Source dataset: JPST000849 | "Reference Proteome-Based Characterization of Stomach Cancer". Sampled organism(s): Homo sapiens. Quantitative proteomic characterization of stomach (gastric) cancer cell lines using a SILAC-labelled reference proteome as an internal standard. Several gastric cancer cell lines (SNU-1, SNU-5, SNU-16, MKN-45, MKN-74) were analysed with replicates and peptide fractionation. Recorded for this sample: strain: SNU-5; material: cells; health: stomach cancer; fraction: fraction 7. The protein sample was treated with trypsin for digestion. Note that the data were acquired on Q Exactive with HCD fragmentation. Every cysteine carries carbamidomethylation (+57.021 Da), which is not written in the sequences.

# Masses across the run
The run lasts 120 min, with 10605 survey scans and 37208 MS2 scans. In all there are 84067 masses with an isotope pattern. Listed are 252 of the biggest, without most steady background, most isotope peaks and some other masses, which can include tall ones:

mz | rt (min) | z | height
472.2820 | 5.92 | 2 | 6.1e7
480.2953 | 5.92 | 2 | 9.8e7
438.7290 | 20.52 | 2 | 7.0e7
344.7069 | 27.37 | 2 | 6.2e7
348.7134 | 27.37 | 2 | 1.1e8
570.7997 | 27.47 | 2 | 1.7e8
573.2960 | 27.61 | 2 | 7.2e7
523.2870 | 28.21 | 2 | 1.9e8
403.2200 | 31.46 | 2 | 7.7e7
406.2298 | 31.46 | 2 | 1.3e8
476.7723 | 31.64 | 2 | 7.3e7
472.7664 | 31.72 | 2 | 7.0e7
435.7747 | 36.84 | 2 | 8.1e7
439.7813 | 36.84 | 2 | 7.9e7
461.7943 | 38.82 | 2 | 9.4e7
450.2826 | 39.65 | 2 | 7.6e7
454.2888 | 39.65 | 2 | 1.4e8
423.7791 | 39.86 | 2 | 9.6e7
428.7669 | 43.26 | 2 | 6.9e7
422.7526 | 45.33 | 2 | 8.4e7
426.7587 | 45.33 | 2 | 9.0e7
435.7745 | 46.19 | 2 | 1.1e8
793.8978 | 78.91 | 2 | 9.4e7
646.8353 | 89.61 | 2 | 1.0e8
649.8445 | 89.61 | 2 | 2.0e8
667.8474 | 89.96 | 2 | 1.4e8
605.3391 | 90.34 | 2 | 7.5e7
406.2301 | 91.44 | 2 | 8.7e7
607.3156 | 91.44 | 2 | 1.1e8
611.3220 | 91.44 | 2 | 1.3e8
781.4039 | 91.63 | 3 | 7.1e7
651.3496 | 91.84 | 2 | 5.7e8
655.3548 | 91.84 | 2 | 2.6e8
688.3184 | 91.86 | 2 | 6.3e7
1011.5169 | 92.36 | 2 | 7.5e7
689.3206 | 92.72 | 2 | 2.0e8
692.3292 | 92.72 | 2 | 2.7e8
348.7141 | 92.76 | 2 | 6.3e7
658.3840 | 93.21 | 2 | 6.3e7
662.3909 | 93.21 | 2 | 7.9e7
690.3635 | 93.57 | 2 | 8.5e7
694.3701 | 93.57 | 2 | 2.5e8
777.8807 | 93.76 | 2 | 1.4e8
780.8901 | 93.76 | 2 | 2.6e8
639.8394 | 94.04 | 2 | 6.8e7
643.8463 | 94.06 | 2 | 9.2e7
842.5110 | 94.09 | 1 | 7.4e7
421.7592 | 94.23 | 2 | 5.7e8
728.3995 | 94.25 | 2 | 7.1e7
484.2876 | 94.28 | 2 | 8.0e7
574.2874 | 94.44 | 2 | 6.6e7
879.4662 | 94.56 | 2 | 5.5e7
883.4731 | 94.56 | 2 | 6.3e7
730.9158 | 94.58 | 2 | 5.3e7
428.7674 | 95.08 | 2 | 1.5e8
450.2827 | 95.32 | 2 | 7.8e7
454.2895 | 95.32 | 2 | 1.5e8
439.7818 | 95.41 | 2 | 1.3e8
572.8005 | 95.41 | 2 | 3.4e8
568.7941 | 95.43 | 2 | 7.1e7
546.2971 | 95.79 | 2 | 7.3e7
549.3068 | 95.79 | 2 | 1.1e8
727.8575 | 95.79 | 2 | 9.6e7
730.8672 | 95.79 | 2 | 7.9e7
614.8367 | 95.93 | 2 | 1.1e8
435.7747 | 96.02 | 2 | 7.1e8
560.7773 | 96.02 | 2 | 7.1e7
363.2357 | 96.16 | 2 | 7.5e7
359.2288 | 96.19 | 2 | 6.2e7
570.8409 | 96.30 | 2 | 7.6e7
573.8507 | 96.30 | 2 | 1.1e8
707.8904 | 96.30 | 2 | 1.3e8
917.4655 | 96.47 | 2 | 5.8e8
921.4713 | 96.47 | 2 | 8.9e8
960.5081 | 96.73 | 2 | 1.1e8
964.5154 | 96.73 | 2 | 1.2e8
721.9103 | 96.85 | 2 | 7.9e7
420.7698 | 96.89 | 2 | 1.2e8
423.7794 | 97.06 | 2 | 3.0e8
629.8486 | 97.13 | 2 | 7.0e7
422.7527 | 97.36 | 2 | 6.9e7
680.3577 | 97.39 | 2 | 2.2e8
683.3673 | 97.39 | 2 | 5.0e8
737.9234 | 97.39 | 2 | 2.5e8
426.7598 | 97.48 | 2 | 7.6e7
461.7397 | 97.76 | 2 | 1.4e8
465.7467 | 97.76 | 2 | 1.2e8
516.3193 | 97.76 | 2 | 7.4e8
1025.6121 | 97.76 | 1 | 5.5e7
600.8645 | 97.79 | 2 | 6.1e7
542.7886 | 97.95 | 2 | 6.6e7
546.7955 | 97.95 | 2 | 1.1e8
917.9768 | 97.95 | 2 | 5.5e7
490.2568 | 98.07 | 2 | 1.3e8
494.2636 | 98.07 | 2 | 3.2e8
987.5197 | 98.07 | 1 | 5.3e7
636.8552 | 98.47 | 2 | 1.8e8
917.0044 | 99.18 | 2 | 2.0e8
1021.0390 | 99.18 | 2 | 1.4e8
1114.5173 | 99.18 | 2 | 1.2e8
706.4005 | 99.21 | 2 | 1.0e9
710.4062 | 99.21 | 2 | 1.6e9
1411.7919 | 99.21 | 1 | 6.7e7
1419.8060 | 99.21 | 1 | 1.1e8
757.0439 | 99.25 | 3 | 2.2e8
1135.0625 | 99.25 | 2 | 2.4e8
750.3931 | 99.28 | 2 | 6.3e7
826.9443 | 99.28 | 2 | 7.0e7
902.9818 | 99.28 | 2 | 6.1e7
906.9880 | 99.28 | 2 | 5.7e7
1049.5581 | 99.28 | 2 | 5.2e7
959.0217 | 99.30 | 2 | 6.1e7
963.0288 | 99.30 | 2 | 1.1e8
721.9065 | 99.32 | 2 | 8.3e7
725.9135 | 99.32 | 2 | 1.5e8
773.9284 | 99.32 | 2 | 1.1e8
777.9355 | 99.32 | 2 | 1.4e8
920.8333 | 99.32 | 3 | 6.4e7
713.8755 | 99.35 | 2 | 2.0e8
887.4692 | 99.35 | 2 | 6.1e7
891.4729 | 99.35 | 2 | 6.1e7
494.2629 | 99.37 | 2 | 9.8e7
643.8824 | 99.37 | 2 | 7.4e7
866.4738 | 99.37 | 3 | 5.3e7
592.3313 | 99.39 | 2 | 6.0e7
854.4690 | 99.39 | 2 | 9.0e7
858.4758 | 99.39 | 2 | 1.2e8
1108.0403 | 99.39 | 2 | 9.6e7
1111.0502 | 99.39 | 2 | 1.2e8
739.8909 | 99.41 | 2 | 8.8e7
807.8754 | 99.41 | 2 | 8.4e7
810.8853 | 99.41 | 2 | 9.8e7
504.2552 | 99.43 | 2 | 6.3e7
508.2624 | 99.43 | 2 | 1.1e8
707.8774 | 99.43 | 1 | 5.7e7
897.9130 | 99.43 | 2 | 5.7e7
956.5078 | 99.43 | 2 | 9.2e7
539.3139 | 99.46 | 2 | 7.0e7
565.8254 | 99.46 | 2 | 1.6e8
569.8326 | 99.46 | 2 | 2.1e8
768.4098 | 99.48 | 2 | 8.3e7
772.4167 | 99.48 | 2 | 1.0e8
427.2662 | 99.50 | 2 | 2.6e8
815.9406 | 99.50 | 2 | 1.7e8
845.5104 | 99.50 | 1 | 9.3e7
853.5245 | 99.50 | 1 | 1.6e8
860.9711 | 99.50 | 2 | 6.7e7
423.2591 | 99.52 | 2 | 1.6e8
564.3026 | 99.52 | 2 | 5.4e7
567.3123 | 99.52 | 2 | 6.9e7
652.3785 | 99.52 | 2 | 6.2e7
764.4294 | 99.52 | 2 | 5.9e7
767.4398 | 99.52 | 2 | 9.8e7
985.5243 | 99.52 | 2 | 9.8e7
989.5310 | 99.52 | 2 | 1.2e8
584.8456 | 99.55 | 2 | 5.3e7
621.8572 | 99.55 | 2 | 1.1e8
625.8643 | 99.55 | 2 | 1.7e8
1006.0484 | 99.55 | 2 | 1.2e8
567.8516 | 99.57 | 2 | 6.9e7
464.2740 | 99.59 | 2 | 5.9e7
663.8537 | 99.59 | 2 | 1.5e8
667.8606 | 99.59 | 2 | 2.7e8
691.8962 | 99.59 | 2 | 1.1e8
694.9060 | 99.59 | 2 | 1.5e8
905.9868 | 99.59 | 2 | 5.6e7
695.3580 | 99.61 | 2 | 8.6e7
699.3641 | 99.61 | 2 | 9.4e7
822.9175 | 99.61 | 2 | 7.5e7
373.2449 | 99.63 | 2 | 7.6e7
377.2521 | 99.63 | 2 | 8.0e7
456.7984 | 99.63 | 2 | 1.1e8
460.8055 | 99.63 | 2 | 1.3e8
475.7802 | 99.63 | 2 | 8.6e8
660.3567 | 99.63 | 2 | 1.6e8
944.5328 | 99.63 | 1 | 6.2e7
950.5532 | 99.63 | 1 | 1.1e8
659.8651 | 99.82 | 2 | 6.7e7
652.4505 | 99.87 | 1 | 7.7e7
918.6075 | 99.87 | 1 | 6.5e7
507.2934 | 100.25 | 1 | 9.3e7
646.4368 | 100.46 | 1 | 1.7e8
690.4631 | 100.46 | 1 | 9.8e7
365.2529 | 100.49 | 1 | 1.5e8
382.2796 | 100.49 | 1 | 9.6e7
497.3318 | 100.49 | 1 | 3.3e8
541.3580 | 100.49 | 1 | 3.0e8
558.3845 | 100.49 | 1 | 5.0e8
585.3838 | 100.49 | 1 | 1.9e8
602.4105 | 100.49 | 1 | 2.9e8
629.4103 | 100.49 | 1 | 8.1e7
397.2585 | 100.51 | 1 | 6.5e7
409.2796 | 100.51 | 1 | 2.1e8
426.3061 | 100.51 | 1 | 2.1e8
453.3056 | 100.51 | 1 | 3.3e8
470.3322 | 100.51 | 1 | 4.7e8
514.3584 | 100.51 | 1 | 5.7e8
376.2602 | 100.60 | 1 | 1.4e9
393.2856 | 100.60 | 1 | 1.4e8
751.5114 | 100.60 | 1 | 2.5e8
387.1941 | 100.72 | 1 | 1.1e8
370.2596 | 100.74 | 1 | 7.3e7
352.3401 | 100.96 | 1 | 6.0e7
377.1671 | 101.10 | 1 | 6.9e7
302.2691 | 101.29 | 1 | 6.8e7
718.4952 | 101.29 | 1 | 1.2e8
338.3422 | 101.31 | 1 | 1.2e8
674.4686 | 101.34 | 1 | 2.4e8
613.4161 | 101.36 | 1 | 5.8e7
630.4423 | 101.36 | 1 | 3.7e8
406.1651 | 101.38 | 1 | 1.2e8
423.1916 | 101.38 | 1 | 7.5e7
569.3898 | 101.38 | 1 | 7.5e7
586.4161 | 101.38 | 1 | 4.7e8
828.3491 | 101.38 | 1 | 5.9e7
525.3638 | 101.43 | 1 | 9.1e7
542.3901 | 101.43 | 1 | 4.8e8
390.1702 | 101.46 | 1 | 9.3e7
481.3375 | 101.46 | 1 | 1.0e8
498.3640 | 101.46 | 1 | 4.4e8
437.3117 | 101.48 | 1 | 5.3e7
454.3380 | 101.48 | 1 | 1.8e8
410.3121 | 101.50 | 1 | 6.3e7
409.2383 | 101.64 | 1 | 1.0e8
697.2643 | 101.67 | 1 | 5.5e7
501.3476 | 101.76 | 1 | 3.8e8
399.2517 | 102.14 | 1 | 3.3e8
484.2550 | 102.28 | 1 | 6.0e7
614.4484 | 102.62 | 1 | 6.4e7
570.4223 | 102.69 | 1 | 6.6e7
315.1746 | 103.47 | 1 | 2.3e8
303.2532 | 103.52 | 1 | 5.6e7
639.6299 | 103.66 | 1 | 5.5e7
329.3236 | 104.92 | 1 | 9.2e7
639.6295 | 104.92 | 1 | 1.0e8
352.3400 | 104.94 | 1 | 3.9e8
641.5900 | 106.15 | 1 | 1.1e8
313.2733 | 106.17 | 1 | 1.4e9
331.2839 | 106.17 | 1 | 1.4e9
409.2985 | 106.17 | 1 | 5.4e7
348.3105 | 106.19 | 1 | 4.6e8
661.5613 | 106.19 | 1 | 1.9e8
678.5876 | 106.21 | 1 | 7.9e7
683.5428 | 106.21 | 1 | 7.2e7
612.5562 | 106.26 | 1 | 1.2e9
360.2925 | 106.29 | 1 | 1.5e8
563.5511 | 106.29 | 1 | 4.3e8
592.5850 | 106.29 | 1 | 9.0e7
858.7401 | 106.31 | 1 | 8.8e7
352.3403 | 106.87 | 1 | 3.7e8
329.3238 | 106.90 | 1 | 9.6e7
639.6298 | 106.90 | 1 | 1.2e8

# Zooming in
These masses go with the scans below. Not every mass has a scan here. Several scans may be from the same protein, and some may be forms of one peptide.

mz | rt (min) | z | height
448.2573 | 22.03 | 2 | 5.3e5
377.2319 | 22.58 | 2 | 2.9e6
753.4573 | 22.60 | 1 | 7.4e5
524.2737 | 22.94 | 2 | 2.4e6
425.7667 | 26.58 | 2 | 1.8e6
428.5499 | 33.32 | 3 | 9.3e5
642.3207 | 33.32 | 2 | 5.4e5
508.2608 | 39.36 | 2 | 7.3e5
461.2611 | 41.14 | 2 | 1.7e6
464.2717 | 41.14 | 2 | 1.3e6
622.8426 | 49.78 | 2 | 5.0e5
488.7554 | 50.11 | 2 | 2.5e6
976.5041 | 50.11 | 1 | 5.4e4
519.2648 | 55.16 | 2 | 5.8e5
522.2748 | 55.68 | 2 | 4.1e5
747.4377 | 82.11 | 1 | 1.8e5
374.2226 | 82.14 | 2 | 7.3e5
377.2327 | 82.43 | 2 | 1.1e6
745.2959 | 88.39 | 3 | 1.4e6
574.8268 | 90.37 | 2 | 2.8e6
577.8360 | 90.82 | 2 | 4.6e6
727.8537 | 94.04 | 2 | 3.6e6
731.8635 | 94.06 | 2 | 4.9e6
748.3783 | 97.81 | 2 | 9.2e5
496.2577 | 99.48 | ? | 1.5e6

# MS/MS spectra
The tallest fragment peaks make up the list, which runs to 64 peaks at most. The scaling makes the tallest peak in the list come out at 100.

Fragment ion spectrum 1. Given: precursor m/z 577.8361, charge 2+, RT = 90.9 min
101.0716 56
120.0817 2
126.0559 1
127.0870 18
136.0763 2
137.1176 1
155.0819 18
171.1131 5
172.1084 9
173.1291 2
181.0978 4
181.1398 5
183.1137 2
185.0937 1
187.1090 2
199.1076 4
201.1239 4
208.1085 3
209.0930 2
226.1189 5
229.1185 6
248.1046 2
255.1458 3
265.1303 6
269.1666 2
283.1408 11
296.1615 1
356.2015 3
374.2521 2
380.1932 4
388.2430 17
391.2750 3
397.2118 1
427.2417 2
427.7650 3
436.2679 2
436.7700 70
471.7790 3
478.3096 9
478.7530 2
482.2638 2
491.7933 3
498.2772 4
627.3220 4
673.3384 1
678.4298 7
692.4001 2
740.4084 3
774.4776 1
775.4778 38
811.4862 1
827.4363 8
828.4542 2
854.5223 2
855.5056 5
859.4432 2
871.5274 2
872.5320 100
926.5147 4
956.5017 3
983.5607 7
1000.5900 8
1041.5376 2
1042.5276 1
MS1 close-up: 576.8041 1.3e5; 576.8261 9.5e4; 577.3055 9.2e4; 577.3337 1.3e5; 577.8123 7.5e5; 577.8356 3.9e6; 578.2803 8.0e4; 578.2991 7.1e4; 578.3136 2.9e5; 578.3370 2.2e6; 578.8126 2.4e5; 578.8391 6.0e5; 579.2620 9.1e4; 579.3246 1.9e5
Assigned peaks:
m/z 101.07: imm(Q)
m/z 127.09: a2
m/z 155.08: b2
m/z 171.11: internal PT-CO
m/z 173.13: internal TV-CO
m/z 181.10: internal PT-H2O
m/z 181.14: y1
m/z 183.11: internal TV-H2O
m/z 185.09: internal SP
m/z 187.11: internal VS
m/z 199.11: internal PT
m/z 201.12: internal TV
m/z 226.12: internal PQ
m/z 255.15: a3
m/z 265.13: b3-H2O
m/z 283.14: b3
m/z 296.16: internal PPT
m/z 374.25: y3-NH3
m/z 380.19: b4
m/z 388.24: y7^2+
m/z 391.28: y3
m/z 427.77: y8-H2O^2+
m/z 436.77: y8^2+
m/z 478.31: y4
m/z 482.26: internal PPTVS
m/z 491.79: y9-H2O^2+
m/z 678.43: y6
m/z 775.48: y7
m/z 854.52: y8-H2O
m/z 855.51: y8-NH3
m/z 872.53: y8
m/z 983.56: y9-NH3
m/z 1000.59: y9
Hits:
1) GPQPPTVSPIR(+6.02), probability 0.99

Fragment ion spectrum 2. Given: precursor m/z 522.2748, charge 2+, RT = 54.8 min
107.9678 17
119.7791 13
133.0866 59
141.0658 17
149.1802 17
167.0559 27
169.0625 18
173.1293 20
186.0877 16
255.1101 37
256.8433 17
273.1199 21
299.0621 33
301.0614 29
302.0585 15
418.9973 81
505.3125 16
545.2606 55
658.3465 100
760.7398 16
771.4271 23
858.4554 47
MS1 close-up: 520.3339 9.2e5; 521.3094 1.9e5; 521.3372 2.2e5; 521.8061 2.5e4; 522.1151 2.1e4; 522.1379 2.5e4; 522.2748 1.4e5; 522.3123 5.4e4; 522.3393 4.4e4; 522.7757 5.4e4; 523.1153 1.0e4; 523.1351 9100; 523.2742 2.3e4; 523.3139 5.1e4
Assigned peaks:
m/z 169.06: b2-NH3
m/z 186.09: b2
m/z 255.11: b3-H2O
m/z 273.12: b3
m/z 545.26: y4
m/z 658.35: y5
m/z 771.43: y6
m/z 858.46: y7
Hits:
1) ANSILFCGR(+6.02), probability 0.99

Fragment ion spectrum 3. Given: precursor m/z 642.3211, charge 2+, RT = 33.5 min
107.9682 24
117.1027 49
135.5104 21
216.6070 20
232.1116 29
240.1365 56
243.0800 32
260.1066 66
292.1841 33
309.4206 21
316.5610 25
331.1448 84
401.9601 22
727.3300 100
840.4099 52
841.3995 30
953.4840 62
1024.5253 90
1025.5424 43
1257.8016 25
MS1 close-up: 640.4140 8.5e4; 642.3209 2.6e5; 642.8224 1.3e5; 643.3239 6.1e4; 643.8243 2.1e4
Assigned peaks:
m/z 232.11: a2
m/z 260.11: b2
m/z 292.18: y2
m/z 331.14: b3
m/z 727.33: y6
m/z 840.41: y7
m/z 953.48: y8
m/z 1024.53: y9
Hits:
1) VCALLSCTSHK(+8.01), probability 0.99

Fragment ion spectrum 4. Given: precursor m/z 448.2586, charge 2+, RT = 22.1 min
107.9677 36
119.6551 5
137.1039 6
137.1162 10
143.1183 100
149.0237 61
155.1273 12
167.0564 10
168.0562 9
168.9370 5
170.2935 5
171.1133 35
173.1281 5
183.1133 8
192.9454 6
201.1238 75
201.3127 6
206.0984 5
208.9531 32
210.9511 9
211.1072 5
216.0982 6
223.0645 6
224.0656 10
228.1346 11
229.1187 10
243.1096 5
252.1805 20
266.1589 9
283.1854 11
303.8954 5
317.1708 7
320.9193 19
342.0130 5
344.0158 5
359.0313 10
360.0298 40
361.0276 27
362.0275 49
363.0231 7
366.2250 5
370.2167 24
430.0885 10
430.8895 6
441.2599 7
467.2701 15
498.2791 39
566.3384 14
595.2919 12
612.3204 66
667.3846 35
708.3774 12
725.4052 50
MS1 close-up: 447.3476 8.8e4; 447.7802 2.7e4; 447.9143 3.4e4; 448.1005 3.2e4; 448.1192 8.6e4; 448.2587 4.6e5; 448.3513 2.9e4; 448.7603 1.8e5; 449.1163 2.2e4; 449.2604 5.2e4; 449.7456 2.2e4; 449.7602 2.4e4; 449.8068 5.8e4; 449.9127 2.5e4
Assigned peaks:
m/z 137.12: y1-H2O
m/z 143.12: a2
m/z 155.13: y1
m/z 171.11: b2
m/z 216.10: internal GAS
m/z 243.11: internal NGA
m/z 266.16: y2-NH3
m/z 283.19: y2
m/z 370.22: y3
m/z 441.26: y4
m/z 498.28: y5
m/z 595.29: y6-NH3
m/z 612.32: y6
m/z 708.38: y7-NH3
m/z 725.41: y7
Hits:
1) GLLNGASQK(+8.01), probability 0.99

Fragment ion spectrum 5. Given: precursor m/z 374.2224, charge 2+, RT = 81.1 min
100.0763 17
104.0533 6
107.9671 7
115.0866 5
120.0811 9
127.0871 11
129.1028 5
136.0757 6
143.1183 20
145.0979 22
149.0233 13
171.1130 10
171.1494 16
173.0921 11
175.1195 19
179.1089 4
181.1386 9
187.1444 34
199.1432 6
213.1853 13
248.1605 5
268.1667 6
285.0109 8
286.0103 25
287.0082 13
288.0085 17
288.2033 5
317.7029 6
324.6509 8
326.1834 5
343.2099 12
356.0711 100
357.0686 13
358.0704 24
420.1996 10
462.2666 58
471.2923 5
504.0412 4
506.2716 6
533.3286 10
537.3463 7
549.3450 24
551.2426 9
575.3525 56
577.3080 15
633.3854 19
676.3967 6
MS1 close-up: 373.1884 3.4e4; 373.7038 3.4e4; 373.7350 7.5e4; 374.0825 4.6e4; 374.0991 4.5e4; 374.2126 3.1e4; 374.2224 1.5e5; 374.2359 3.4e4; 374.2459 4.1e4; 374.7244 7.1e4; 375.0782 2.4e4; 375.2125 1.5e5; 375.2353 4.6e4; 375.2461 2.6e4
Assigned peaks:
m/z 145.10: a2
m/z 173.09: b2
m/z 175.12: y1
m/z 268.17: b3-H2O
m/z 288.20: y2
m/z 462.27: y4
m/z 575.35: y5
m/z 676.40: y6
Hits:
1) ATLSSIR, probability 0.95

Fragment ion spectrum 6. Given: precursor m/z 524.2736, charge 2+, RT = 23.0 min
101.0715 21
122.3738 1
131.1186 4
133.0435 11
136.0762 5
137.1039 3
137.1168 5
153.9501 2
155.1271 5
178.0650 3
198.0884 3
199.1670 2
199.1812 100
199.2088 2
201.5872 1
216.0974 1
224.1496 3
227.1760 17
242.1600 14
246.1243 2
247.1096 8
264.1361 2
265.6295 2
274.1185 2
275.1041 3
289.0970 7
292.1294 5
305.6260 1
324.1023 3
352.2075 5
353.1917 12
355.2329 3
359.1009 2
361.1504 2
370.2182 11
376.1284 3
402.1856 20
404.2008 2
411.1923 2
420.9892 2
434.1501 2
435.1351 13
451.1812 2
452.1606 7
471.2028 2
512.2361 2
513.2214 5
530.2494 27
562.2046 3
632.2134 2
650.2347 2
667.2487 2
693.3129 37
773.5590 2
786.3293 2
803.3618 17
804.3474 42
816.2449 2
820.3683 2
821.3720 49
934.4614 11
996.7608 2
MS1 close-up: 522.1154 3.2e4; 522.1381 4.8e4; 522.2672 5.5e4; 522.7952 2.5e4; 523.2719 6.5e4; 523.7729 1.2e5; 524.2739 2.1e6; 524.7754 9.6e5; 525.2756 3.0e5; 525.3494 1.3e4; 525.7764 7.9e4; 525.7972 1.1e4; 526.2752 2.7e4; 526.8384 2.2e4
Assigned peaks:
m/z 101.07: imm(Q)
m/z 133.04: imm(C(cam))
m/z 136.08: imm(Y)
m/z 137.12: y1-H2O
m/z 155.13: y1
m/z 198.09: internal QS-H2O
m/z 199.18: a2
m/z 216.10: internal QS
m/z 224.15: y2-H2O
m/z 227.18: b2
m/z 242.16: y2
m/z 264.14: internal QY-CO
m/z 265.63: y4^2+
m/z 289.10: internal CQ
m/z 292.13: internal QY
m/z 324.10: internal YC
m/z 352.21: y3-H2O
m/z 353.19: y3-NH3
m/z 355.23: b3
m/z 370.22: y3
m/z 376.13: internal CQS
m/z 402.19: y6-H2O^2+
m/z 411.19: y6^2+
m/z 452.16: internal QYC
m/z 512.24: y4-H2O
m/z 513.22: y4-NH3
m/z 530.25: y4
m/z 693.31: y5
m/z 803.36: y6-H2O
m/z 804.35: y6-NH3
m/z 821.37: y6
m/z 934.46: y7
Hits:
1) LIQYCQSK(+8.01), probability 0.99

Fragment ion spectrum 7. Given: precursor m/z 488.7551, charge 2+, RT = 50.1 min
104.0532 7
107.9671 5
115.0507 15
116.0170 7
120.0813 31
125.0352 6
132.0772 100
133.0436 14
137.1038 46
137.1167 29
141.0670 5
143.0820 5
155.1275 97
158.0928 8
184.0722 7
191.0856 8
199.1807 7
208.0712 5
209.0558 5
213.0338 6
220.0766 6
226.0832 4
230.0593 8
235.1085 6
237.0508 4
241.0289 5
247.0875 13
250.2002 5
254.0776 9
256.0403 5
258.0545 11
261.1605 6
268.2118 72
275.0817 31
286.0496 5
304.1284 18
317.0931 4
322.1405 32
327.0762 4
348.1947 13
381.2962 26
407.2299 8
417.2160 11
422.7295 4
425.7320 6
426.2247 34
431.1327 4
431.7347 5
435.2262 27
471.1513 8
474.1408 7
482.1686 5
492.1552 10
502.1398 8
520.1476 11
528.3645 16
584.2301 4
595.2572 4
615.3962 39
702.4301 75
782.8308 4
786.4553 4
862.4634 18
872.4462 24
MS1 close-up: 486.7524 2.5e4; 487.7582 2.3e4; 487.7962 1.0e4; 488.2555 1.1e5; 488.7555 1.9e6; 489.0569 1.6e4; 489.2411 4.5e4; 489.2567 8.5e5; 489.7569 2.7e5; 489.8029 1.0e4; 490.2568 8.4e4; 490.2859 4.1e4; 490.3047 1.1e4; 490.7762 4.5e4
Assigned peaks:
m/z 120.08: imm(F)
m/z 133.04: imm(C(cam))
m/z 137.12: y1-H2O
m/z 155.13: y1
m/z 235.11: internal SF
m/z 247.09: a2
m/z 250.20: y2-H2O
m/z 258.05: b2-NH3
m/z 261.16: internal FL
m/z 268.21: y2
m/z 275.08: b2
m/z 304.13: internal SSF-H2O
m/z 322.14: internal SSF
m/z 348.19: internal SFL
m/z 381.30: y3
m/z 422.73: y7-H2O^2+
m/z 431.13: b4-H2O
m/z 431.73: y7^2+
m/z 435.23: internal SSFL
m/z 482.17: internal CSSF
m/z 528.36: y4
m/z 615.40: y5
m/z 702.43: y6
m/z 862.46: y7
Hits:
1) NCSSFLIK(+8.01), probability 0.99

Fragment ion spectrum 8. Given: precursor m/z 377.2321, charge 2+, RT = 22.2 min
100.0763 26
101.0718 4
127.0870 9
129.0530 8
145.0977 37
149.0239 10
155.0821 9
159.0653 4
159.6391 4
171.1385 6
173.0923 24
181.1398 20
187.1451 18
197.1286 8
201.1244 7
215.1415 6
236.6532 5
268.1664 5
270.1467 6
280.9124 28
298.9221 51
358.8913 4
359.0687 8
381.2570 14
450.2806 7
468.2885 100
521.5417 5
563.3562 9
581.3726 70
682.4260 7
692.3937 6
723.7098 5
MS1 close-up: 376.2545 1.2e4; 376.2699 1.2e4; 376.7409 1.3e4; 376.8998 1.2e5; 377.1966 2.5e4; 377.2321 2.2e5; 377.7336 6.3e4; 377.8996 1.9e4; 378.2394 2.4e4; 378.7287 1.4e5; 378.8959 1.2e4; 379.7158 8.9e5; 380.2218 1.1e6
Against scan 5, this peptide measures about 6.02 Da heavier. The peaks in common include that scan's b2. Shifted by that mass: that scan's y1 to 181.14, y4 to 468.29, y5 to 581.37, y6 to 682.43.
Assigned peaks:
m/z 145.10: a2
m/z 155.08: b2-H2O
m/z 173.09: b2
m/z 181.14: y1
m/z 187.15: internal TL-CO
m/z 197.13: internal TL-H2O
m/z 201.12: internal LS
m/z 215.14: internal TL
m/z 268.17: b3-H2O
m/z 381.26: y3
m/z 450.28: y4-H2O
m/z 468.29: y4
m/z 581.37: y5
m/z 682.43: y6
Hits:
1) ATLSSIR(+6.02), probability 0.99

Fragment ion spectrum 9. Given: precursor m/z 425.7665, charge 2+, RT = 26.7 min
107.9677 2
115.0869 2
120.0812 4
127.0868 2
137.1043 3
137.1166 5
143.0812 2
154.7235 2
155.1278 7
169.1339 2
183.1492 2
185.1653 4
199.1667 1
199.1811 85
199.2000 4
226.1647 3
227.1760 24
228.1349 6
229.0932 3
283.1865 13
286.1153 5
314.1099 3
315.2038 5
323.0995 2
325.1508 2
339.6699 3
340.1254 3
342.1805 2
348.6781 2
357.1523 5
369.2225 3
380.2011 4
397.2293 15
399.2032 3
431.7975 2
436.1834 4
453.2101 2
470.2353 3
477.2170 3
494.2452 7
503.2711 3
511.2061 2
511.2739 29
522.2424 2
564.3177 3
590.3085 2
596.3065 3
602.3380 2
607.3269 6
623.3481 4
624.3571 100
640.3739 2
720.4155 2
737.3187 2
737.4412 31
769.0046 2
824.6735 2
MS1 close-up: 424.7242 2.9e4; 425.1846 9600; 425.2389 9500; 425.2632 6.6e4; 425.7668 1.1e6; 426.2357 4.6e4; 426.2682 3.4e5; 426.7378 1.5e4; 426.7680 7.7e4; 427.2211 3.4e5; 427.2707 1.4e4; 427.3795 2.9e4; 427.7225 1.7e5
Assigned peaks:
m/z 137.12: y1-H2O
m/z 155.13: y1
m/z 199.18: a2
m/z 226.16: y2
m/z 227.18: b2
m/z 228.13: internal LN
m/z 229.09: internal NN
m/z 283.19: y3
m/z 286.12: internal NNG
m/z 342.18: internal LNN
m/z 357.15: internal NNGA
m/z 369.22: y7^2+
m/z 380.20: y4-NH3
m/z 397.23: y4
m/z 494.25: y5-NH3
m/z 511.27: y5
m/z 607.33: y6-NH3
m/z 624.36: y6
m/z 720.42: y7-NH3
m/z 737.44: y7
Hits:
1) LLLNNGAK(+8.01), probability 0.99

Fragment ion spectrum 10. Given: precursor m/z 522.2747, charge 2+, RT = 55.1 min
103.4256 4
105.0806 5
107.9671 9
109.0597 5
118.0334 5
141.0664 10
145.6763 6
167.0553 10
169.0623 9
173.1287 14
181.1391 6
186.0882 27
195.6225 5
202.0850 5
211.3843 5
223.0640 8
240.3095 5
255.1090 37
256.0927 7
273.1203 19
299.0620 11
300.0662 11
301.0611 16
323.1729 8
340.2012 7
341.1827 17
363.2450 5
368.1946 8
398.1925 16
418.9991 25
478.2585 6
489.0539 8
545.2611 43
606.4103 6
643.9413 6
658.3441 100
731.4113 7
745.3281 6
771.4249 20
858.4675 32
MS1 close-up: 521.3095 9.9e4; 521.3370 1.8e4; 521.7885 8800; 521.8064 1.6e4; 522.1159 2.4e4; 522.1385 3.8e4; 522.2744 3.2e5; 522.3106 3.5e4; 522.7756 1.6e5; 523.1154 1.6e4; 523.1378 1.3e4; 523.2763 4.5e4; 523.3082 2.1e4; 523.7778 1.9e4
Same precursor as scan 2 and at about the same time. Shared peaks include that scan's b2, b3, y4, y5, y6 and y7.
Assigned peaks:
m/z 169.06: b2-NH3
m/z 181.14: y1
m/z 186.09: b2
m/z 202.09: internal NS
m/z 255.11: b3-H2O
m/z 256.09: b3-NH3
m/z 273.12: b3
m/z 368.19: b4-H2O
m/z 398.19: y3
m/z 545.26: y4
m/z 658.34: y5
m/z 771.42: y6
m/z 858.47: y7
Hits:
1) ANSILFCGR(+6.02), probability 0.99

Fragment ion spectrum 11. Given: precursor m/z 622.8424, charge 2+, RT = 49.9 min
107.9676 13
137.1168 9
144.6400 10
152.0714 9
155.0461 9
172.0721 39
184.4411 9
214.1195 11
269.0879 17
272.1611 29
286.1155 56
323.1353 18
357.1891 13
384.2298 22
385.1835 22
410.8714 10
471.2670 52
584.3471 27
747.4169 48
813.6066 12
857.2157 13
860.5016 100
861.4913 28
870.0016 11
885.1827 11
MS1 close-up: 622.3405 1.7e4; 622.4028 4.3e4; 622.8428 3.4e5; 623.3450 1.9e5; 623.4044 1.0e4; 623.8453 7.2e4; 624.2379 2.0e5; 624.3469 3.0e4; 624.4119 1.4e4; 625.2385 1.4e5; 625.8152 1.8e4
Assigned peaks:
m/z 137.12: y1-H2O
m/z 155.05: b2-NH3
m/z 172.07: b2
m/z 214.12: internal NV
m/z 269.09: b3-NH3
m/z 286.12: b3
m/z 357.19: a4
m/z 384.23: y3
m/z 385.18: b4
m/z 471.27: y4
m/z 584.35: y5
m/z 747.42: y6
m/z 860.50: y7
Hits:
1) GNNVLYISTQK(+8.01), probability 0.99

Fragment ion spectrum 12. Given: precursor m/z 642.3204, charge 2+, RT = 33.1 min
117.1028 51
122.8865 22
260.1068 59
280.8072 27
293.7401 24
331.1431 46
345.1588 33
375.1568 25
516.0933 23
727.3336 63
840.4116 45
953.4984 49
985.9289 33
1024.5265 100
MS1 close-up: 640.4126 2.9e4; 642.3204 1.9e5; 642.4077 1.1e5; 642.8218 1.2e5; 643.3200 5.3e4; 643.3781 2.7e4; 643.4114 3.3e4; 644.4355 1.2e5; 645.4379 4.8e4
Same precursor as scan 3 and at about the same time. Shared peaks include scan 3's b2, b3, y6, y7, y8 and y9.
Assigned peaks:
m/z 260.11: b2
m/z 331.14: b3
m/z 345.16: internal CAL
m/z 727.33: y6
m/z 840.41: y7
m/z 953.50: y8
m/z 1024.53: y9
Hits:
1) VCALLSCTSHK(+8.01), probability 0.90

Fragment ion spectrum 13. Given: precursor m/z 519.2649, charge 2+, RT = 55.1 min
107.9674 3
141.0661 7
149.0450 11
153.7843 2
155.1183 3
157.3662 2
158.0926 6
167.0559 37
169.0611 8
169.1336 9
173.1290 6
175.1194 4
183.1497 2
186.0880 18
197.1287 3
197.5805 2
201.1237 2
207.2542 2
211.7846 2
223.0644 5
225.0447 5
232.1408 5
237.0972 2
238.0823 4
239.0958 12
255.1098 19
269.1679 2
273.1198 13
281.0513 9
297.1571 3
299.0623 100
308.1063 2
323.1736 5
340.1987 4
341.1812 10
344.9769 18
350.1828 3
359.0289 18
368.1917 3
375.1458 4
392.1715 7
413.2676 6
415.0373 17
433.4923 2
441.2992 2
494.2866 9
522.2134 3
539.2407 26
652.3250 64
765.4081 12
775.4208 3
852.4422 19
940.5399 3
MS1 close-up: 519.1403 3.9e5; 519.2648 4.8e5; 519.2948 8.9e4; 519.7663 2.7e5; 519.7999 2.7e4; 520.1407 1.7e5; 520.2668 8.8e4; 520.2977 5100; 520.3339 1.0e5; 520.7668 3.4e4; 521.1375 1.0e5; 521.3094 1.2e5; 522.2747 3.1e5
Compared with scan 10, the neutral mass is about 6.02 Da lighter. The peaks in common include scan 10's b2 and b3. Shifted by that mass: that scan's y1 to 175.12, y3 to 392.17, y4 to 539.24, y5 to 652.33, y6 to 765.41.
Assigned peaks:
m/z 158.09: a2
m/z 169.06: b2-NH3
m/z 175.12: y1
m/z 186.09: b2
m/z 232.14: y2
m/z 255.11: b3-H2O
m/z 273.12: b3
m/z 368.19: b4-H2O
m/z 375.15: y3-NH3
m/z 392.17: y3
m/z 522.21: y4-NH3
m/z 539.24: y4
m/z 652.33: y5
m/z 765.41: y6
m/z 852.44: y7
Hits:
1) ANSILFCGR, probability 0.99

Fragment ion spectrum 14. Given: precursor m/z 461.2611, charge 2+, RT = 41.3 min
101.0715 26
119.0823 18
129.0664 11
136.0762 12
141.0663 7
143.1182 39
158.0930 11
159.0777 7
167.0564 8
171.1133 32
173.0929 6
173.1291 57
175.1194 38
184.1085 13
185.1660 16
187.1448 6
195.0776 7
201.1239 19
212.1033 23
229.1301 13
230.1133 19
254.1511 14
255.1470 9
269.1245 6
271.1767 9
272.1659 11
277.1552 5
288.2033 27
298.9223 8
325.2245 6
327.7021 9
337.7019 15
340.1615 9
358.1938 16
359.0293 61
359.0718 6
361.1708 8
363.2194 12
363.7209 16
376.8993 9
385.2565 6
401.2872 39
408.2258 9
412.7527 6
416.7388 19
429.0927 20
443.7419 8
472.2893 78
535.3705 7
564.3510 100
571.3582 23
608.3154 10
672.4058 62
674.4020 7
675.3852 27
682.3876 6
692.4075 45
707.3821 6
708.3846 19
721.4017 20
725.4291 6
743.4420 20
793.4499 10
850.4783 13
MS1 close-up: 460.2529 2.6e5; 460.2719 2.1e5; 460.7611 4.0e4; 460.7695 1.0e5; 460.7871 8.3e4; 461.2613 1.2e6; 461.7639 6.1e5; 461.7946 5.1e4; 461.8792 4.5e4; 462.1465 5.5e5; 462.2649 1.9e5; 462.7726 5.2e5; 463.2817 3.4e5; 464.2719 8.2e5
Assigned peaks:
m/z 101.07: a2
m/z 129.07: b2
m/z 136.08: imm(Y)
m/z 158.09: y1-NH3
m/z 175.12: y1
m/z 212.10: b3-H2O
m/z 230.11: b3
m/z 271.18: y2-NH3
m/z 288.20: y2
m/z 340.16: b4-H2O
m/z 401.29: y3
m/z 416.74: y7-H2O^2+
m/z 564.35: y4
m/z 675.39: y5-NH3
m/z 692.41: y5
m/z 793.45: y6
m/z 850.48: y7
Hits:
1) AGTQYLLR, probability 0.99

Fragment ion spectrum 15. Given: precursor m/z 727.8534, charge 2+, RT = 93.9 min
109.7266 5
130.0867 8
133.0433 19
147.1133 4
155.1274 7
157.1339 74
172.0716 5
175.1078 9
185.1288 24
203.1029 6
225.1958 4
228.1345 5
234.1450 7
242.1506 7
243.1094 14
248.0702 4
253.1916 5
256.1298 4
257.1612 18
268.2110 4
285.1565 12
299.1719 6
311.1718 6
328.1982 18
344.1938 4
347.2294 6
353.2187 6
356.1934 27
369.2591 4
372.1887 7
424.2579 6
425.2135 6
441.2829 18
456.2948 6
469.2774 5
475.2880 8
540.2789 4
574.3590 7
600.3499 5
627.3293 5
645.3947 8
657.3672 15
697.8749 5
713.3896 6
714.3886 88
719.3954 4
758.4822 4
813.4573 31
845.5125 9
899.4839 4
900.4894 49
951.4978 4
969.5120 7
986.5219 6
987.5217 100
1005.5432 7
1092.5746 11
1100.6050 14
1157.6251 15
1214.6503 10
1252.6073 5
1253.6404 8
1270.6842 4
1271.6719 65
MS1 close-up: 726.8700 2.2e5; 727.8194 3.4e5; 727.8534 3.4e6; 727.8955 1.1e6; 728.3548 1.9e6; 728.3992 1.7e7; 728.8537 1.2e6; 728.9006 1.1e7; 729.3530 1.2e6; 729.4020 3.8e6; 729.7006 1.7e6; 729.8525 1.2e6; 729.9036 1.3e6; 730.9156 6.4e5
Assigned peaks:
m/z 130.09: y1-NH3
m/z 133.04: imm(C(cam))
m/z 147.11: y1
m/z 175.11: a2
m/z 203.10: b2
m/z 234.15: y2
m/z 299.17: internal AVQ
m/z 347.23: y3
m/z 475.29: y4
m/z 574.36: y5
m/z 645.39: y6
m/z 758.48: y7
m/z 845.51: y8
m/z 1005.54: y9
m/z 1092.57: y10
m/z 1252.61: y11
Hits:
1) TTCSCSLAVQLSK, probability 0.99

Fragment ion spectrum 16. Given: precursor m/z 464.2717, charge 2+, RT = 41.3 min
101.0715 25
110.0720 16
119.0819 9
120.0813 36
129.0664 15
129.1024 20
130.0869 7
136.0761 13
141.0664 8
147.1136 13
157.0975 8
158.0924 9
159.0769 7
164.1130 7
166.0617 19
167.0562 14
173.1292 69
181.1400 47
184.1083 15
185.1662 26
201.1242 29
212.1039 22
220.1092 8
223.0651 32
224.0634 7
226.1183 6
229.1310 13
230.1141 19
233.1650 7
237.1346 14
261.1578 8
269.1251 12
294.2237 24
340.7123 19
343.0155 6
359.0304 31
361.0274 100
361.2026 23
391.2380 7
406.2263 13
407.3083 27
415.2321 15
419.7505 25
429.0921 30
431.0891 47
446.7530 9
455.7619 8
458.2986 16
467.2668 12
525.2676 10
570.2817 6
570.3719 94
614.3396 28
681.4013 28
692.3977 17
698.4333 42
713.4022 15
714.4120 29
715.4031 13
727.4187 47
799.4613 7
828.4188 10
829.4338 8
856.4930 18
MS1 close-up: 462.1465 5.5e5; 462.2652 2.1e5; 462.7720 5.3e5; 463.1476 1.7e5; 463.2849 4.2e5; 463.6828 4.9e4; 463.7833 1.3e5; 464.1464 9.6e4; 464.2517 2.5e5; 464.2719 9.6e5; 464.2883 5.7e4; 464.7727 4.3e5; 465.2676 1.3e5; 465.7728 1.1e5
Against scan 14, this peptide measures about 6.02 Da heavier. The peaks in common include scan 14's b2 and b3. Moved by the same mass: that scan's y1 to 181.14, y2 to 294.22, y3 to 407.31, y4 to 570.37, y5 to 698.43.
Assigned peaks:
m/z 101.07: a2
m/z 129.07: b2
m/z 136.08: imm(Y)
m/z 164.11: y1-NH3
m/z 181.14: y1
m/z 212.10: b3-H2O
m/z 230.11: b3
m/z 294.22: y2
m/z 391.24: y6-H2O^2+
m/z 407.31: y3
m/z 419.75: y7-H2O^2+
m/z 455.76: parent-NH3^2+
m/z 570.37: y4
m/z 681.40: y5-NH3
m/z 698.43: y5
m/z 856.49: y7
Hits:
1) AGTQYLLR(+6.02), probability 0.99

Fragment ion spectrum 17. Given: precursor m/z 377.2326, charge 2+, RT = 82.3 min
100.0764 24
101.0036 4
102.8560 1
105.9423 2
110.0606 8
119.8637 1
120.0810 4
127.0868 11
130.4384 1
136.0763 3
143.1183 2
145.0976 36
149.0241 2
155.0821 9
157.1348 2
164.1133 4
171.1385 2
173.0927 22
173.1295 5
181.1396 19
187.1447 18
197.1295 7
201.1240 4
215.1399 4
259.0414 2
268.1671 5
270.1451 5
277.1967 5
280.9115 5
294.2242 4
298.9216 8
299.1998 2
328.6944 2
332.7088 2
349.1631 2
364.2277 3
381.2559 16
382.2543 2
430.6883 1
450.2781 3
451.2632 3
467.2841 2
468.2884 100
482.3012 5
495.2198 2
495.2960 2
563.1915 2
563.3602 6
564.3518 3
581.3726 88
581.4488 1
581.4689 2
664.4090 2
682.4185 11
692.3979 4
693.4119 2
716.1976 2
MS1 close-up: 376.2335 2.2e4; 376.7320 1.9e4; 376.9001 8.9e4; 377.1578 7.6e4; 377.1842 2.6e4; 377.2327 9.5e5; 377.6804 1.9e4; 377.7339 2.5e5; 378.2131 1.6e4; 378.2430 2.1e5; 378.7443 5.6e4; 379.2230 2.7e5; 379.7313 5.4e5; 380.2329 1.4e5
The same precursor as scan 8, but 60 min later. Recurring here: that scan's b2, y1, y3, y4, y5 and y6.
Assigned peaks:
m/z 145.10: a2
m/z 155.08: b2-H2O
m/z 164.11: y1-NH3
m/z 173.09: b2
m/z 173.13: internal LS-CO
m/z 181.14: y1
m/z 187.14: internal TL-CO
m/z 197.13: internal TL-H2O
m/z 201.12: internal LS
m/z 215.14: internal TL
m/z 268.17: b3-H2O
m/z 277.20: y2-NH3
m/z 294.22: y2
m/z 332.71: y6-H2O^2+
m/z 364.23: y3-NH3
m/z 381.26: y3
m/z 450.28: y4-H2O
m/z 451.26: y4-NH3
m/z 468.29: y4
m/z 563.36: y5-H2O
m/z 564.35: y5-NH3
m/z 581.37: y5
m/z 664.41: y6-H2O
m/z 682.42: y6
Hits:
1) ATLSSIR(+6.02), probability 0.99

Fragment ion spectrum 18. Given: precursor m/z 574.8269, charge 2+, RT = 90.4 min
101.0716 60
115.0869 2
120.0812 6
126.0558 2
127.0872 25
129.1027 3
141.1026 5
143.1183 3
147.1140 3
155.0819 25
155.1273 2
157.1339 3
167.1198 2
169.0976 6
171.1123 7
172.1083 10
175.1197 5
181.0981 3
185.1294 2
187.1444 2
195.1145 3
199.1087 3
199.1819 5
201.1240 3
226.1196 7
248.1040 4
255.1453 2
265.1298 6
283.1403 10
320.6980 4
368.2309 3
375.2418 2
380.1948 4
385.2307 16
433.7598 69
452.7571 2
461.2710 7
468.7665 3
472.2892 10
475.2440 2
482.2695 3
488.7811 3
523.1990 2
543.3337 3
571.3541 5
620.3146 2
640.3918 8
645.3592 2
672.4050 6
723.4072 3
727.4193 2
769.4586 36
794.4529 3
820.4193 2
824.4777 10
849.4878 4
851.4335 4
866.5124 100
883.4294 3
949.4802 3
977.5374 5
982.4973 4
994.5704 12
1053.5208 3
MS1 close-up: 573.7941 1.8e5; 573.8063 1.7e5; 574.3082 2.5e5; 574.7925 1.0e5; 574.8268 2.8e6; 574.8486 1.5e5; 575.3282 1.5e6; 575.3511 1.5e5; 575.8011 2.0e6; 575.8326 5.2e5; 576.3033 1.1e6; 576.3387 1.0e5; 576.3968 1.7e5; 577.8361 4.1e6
Against scan 1, this peptide measures about 6.02 Da lighter. Recurring here: that scan's b2, b3 and b4. Moved by the same mass, divided by the ion's charge: that scan's y1 to 175.12, y4 to 472.29, y6 to 672.41, y7 to 769.46, y7^2+ to 385.23.
Assigned peaks:
m/z 101.07: imm(Q)
m/z 127.09: a2
m/z 155.08: b2
m/z 167.12: internal PP-CO
m/z 171.11: internal PT-CO
m/z 175.12: y1
m/z 181.10: internal PT-H2O
m/z 195.11: internal PP
m/z 199.11: internal PT
m/z 201.12: internal TV
m/z 226.12: internal PQ
m/z 255.15: a3
m/z 265.13: b3-H2O
m/z 283.14: b3
m/z 368.23: y3-NH3
m/z 380.19: b4
m/z 385.23: y7^2+
m/z 433.76: y8^2+
m/z 472.29: y4
m/z 488.78: y9-H2O^2+
m/z 571.35: y5
m/z 672.41: y6
m/z 769.46: y7
m/z 849.49: y8-NH3
m/z 866.51: y8
m/z 977.54: y9-NH3
m/z 994.57: y9
Hits:
1) GPQPPTVSPIR, probability 0.99

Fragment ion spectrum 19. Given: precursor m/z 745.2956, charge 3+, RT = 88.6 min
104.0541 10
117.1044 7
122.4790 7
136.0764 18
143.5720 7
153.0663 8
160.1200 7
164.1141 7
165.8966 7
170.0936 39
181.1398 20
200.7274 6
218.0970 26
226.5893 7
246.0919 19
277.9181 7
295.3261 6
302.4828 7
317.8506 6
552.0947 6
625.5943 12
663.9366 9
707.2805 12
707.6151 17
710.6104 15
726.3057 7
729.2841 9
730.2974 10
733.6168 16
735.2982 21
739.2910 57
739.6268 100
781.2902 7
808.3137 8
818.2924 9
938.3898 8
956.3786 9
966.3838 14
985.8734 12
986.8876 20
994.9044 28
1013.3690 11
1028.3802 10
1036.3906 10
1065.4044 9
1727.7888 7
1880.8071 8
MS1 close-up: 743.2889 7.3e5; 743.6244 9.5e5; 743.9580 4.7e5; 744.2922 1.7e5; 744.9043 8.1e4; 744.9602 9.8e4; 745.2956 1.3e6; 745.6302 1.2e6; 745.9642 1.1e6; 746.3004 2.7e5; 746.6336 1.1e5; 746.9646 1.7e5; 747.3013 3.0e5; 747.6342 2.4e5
Assigned peaks: no ion series assigned
Hits: no confident match

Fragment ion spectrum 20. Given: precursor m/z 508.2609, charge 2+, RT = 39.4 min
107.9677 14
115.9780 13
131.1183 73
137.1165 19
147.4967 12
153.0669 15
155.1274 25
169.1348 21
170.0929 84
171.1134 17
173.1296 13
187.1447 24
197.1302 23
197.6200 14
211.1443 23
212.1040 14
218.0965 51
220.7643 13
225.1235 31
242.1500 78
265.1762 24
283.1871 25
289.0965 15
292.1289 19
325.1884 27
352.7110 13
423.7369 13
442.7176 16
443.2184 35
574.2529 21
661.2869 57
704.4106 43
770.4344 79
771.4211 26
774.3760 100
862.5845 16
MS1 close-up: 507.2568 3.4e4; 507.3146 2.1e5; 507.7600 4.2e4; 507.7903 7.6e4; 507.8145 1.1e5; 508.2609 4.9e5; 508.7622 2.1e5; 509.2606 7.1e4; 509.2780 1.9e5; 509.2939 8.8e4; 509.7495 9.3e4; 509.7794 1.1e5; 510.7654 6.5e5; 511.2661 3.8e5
Assigned peaks:
m/z 137.12: y1-H2O
m/z 155.13: y1
m/z 225.12: b2-NH3
m/z 242.15: b2
m/z 265.18: y2-H2O
m/z 283.19: y2
m/z 442.72: y7-H2O^2+
m/z 443.22: y3
m/z 574.25: y4
m/z 661.29: y5
m/z 774.38: y6
Hits:
1) LQISMCQK(+8.01), probability 0.99

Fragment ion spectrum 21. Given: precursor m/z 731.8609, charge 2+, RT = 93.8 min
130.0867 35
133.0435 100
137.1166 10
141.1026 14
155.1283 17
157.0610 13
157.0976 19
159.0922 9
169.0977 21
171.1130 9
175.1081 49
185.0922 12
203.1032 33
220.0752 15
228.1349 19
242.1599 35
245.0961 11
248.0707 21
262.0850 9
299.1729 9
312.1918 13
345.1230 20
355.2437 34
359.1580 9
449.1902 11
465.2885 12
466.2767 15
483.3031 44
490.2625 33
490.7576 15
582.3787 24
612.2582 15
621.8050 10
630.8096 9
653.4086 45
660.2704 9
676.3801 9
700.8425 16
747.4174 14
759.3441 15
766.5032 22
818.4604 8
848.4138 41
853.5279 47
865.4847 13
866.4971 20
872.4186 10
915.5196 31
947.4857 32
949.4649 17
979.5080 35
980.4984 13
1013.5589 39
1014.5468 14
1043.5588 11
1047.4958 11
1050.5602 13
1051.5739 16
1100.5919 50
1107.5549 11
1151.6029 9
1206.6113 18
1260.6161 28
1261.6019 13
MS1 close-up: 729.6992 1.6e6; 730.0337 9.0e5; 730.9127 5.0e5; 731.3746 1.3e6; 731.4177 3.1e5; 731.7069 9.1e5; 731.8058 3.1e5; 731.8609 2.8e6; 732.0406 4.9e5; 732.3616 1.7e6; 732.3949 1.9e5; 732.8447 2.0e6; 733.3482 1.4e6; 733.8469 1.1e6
Compared with scan 15, this peptide measures about 8.02 Da heavier. The peaks in common include scan 15's b2. Shifted by that mass: that scan's y1 to 155.13, y2 to 242.16, y3 to 355.24, y4 to 483.30, y5 to 582.38.
Assigned peaks:
m/z 133.04: imm(C(cam))
m/z 137.12: y1-H2O
m/z 155.13: y1
m/z 171.11: internal AV
m/z 175.11: a2
m/z 185.09: b2-H2O
m/z 203.10: b2
m/z 220.08: internal CS-CO
m/z 228.13: internal VQ
m/z 242.16: y2
m/z 248.07: internal CS
m/z 262.09: internal TC
m/z 299.17: internal AVQ
m/z 345.12: b3-H2O
m/z 355.24: y3
m/z 465.29: y4-H2O
m/z 466.28: y4-NH3
m/z 483.30: y4
m/z 582.38: y5
m/z 621.81: y11-H2O^2+
m/z 630.81: y11^2+
m/z 653.41: y6
m/z 766.50: y7
m/z 853.53: y8
m/z 1013.56: y9
m/z 1100.59: y10
m/z 1260.62: y11
Hits:
1) TTCSCSLAVQLSK(+8.01), probability 0.99

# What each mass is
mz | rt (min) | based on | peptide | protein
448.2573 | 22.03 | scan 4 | GLLNGASQK(+8.01) | SF3B3
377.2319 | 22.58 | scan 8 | ATLSSIR(+6.02) | RPL28
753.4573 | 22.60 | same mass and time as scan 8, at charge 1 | ATLSSIR(+6.02) | RPL28
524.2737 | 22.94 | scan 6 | LIQYCQSK(+8.01) | AKR1B1
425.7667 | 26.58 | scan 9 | LLLNNGAK(+8.01) | AKR1B1
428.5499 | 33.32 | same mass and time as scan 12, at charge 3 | VCALLSCTSHK(+8.01) | AKR1B1
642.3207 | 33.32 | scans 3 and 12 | VCALLSCTSHK(+8.01) | AKR1B1
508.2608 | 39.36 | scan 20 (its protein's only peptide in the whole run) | LQISMCQK(+8.01) | FKBP5 (rests on one peptide)
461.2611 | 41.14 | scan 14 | AGTQYLLR | SERPINB9
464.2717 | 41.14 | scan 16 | AGTQYLLR(+6.02) | SERPINB9
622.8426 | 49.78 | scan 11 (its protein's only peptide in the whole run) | GNNVLYISTQK(+8.01) | LSM6 (rests on one peptide)
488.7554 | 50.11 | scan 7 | NCSSFLIK(+8.01) | RPL28
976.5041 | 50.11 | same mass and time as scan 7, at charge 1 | NCSSFLIK(+8.01) | RPL28
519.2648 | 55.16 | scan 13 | ANSILFCGR | SERPINB9
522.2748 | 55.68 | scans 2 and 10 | ANSILFCGR(+6.02) | SERPINB9
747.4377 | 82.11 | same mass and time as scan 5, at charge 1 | ATLSSIR | RPL28
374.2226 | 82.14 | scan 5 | ATLSSIR | RPL28
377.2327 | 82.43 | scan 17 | ATLSSIR(+6.02) | RPL28
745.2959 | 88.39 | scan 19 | unknown | -
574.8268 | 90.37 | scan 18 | GPQPPTVSPIR | NOP2
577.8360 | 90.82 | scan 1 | GPQPPTVSPIR(+6.02) | NOP2
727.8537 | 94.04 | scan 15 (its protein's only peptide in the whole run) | TTCSCSLAVQLSK | GET3 (rests on one peptide)
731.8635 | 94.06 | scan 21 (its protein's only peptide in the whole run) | TTCSCSLAVQLSK(+8.01) | GET3 (rests on one peptide)
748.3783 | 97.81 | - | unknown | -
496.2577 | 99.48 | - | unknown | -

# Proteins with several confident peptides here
- Scans 2, 10, 13, 14 and 16: 2 peptides of Serpin B9 (SERPINB9, P50453). These scans cover residues 80-87 and 364-372 of its 376 residues.
- Scans 3, 6, 9 and 12: 3 peptides of Aldo-keto reductase family 1 member B1 (AKR1B1, P15121). These scans cover residues 5-12, 196-203 and 298-308 of its 316 residues.
- Scans 5, 7, 8 and 17: 2 peptides of Large ribosomal subunit protein eL28 (RPL28, P46779). These scans cover residues 12-19 and 88-94 of its 137 residues.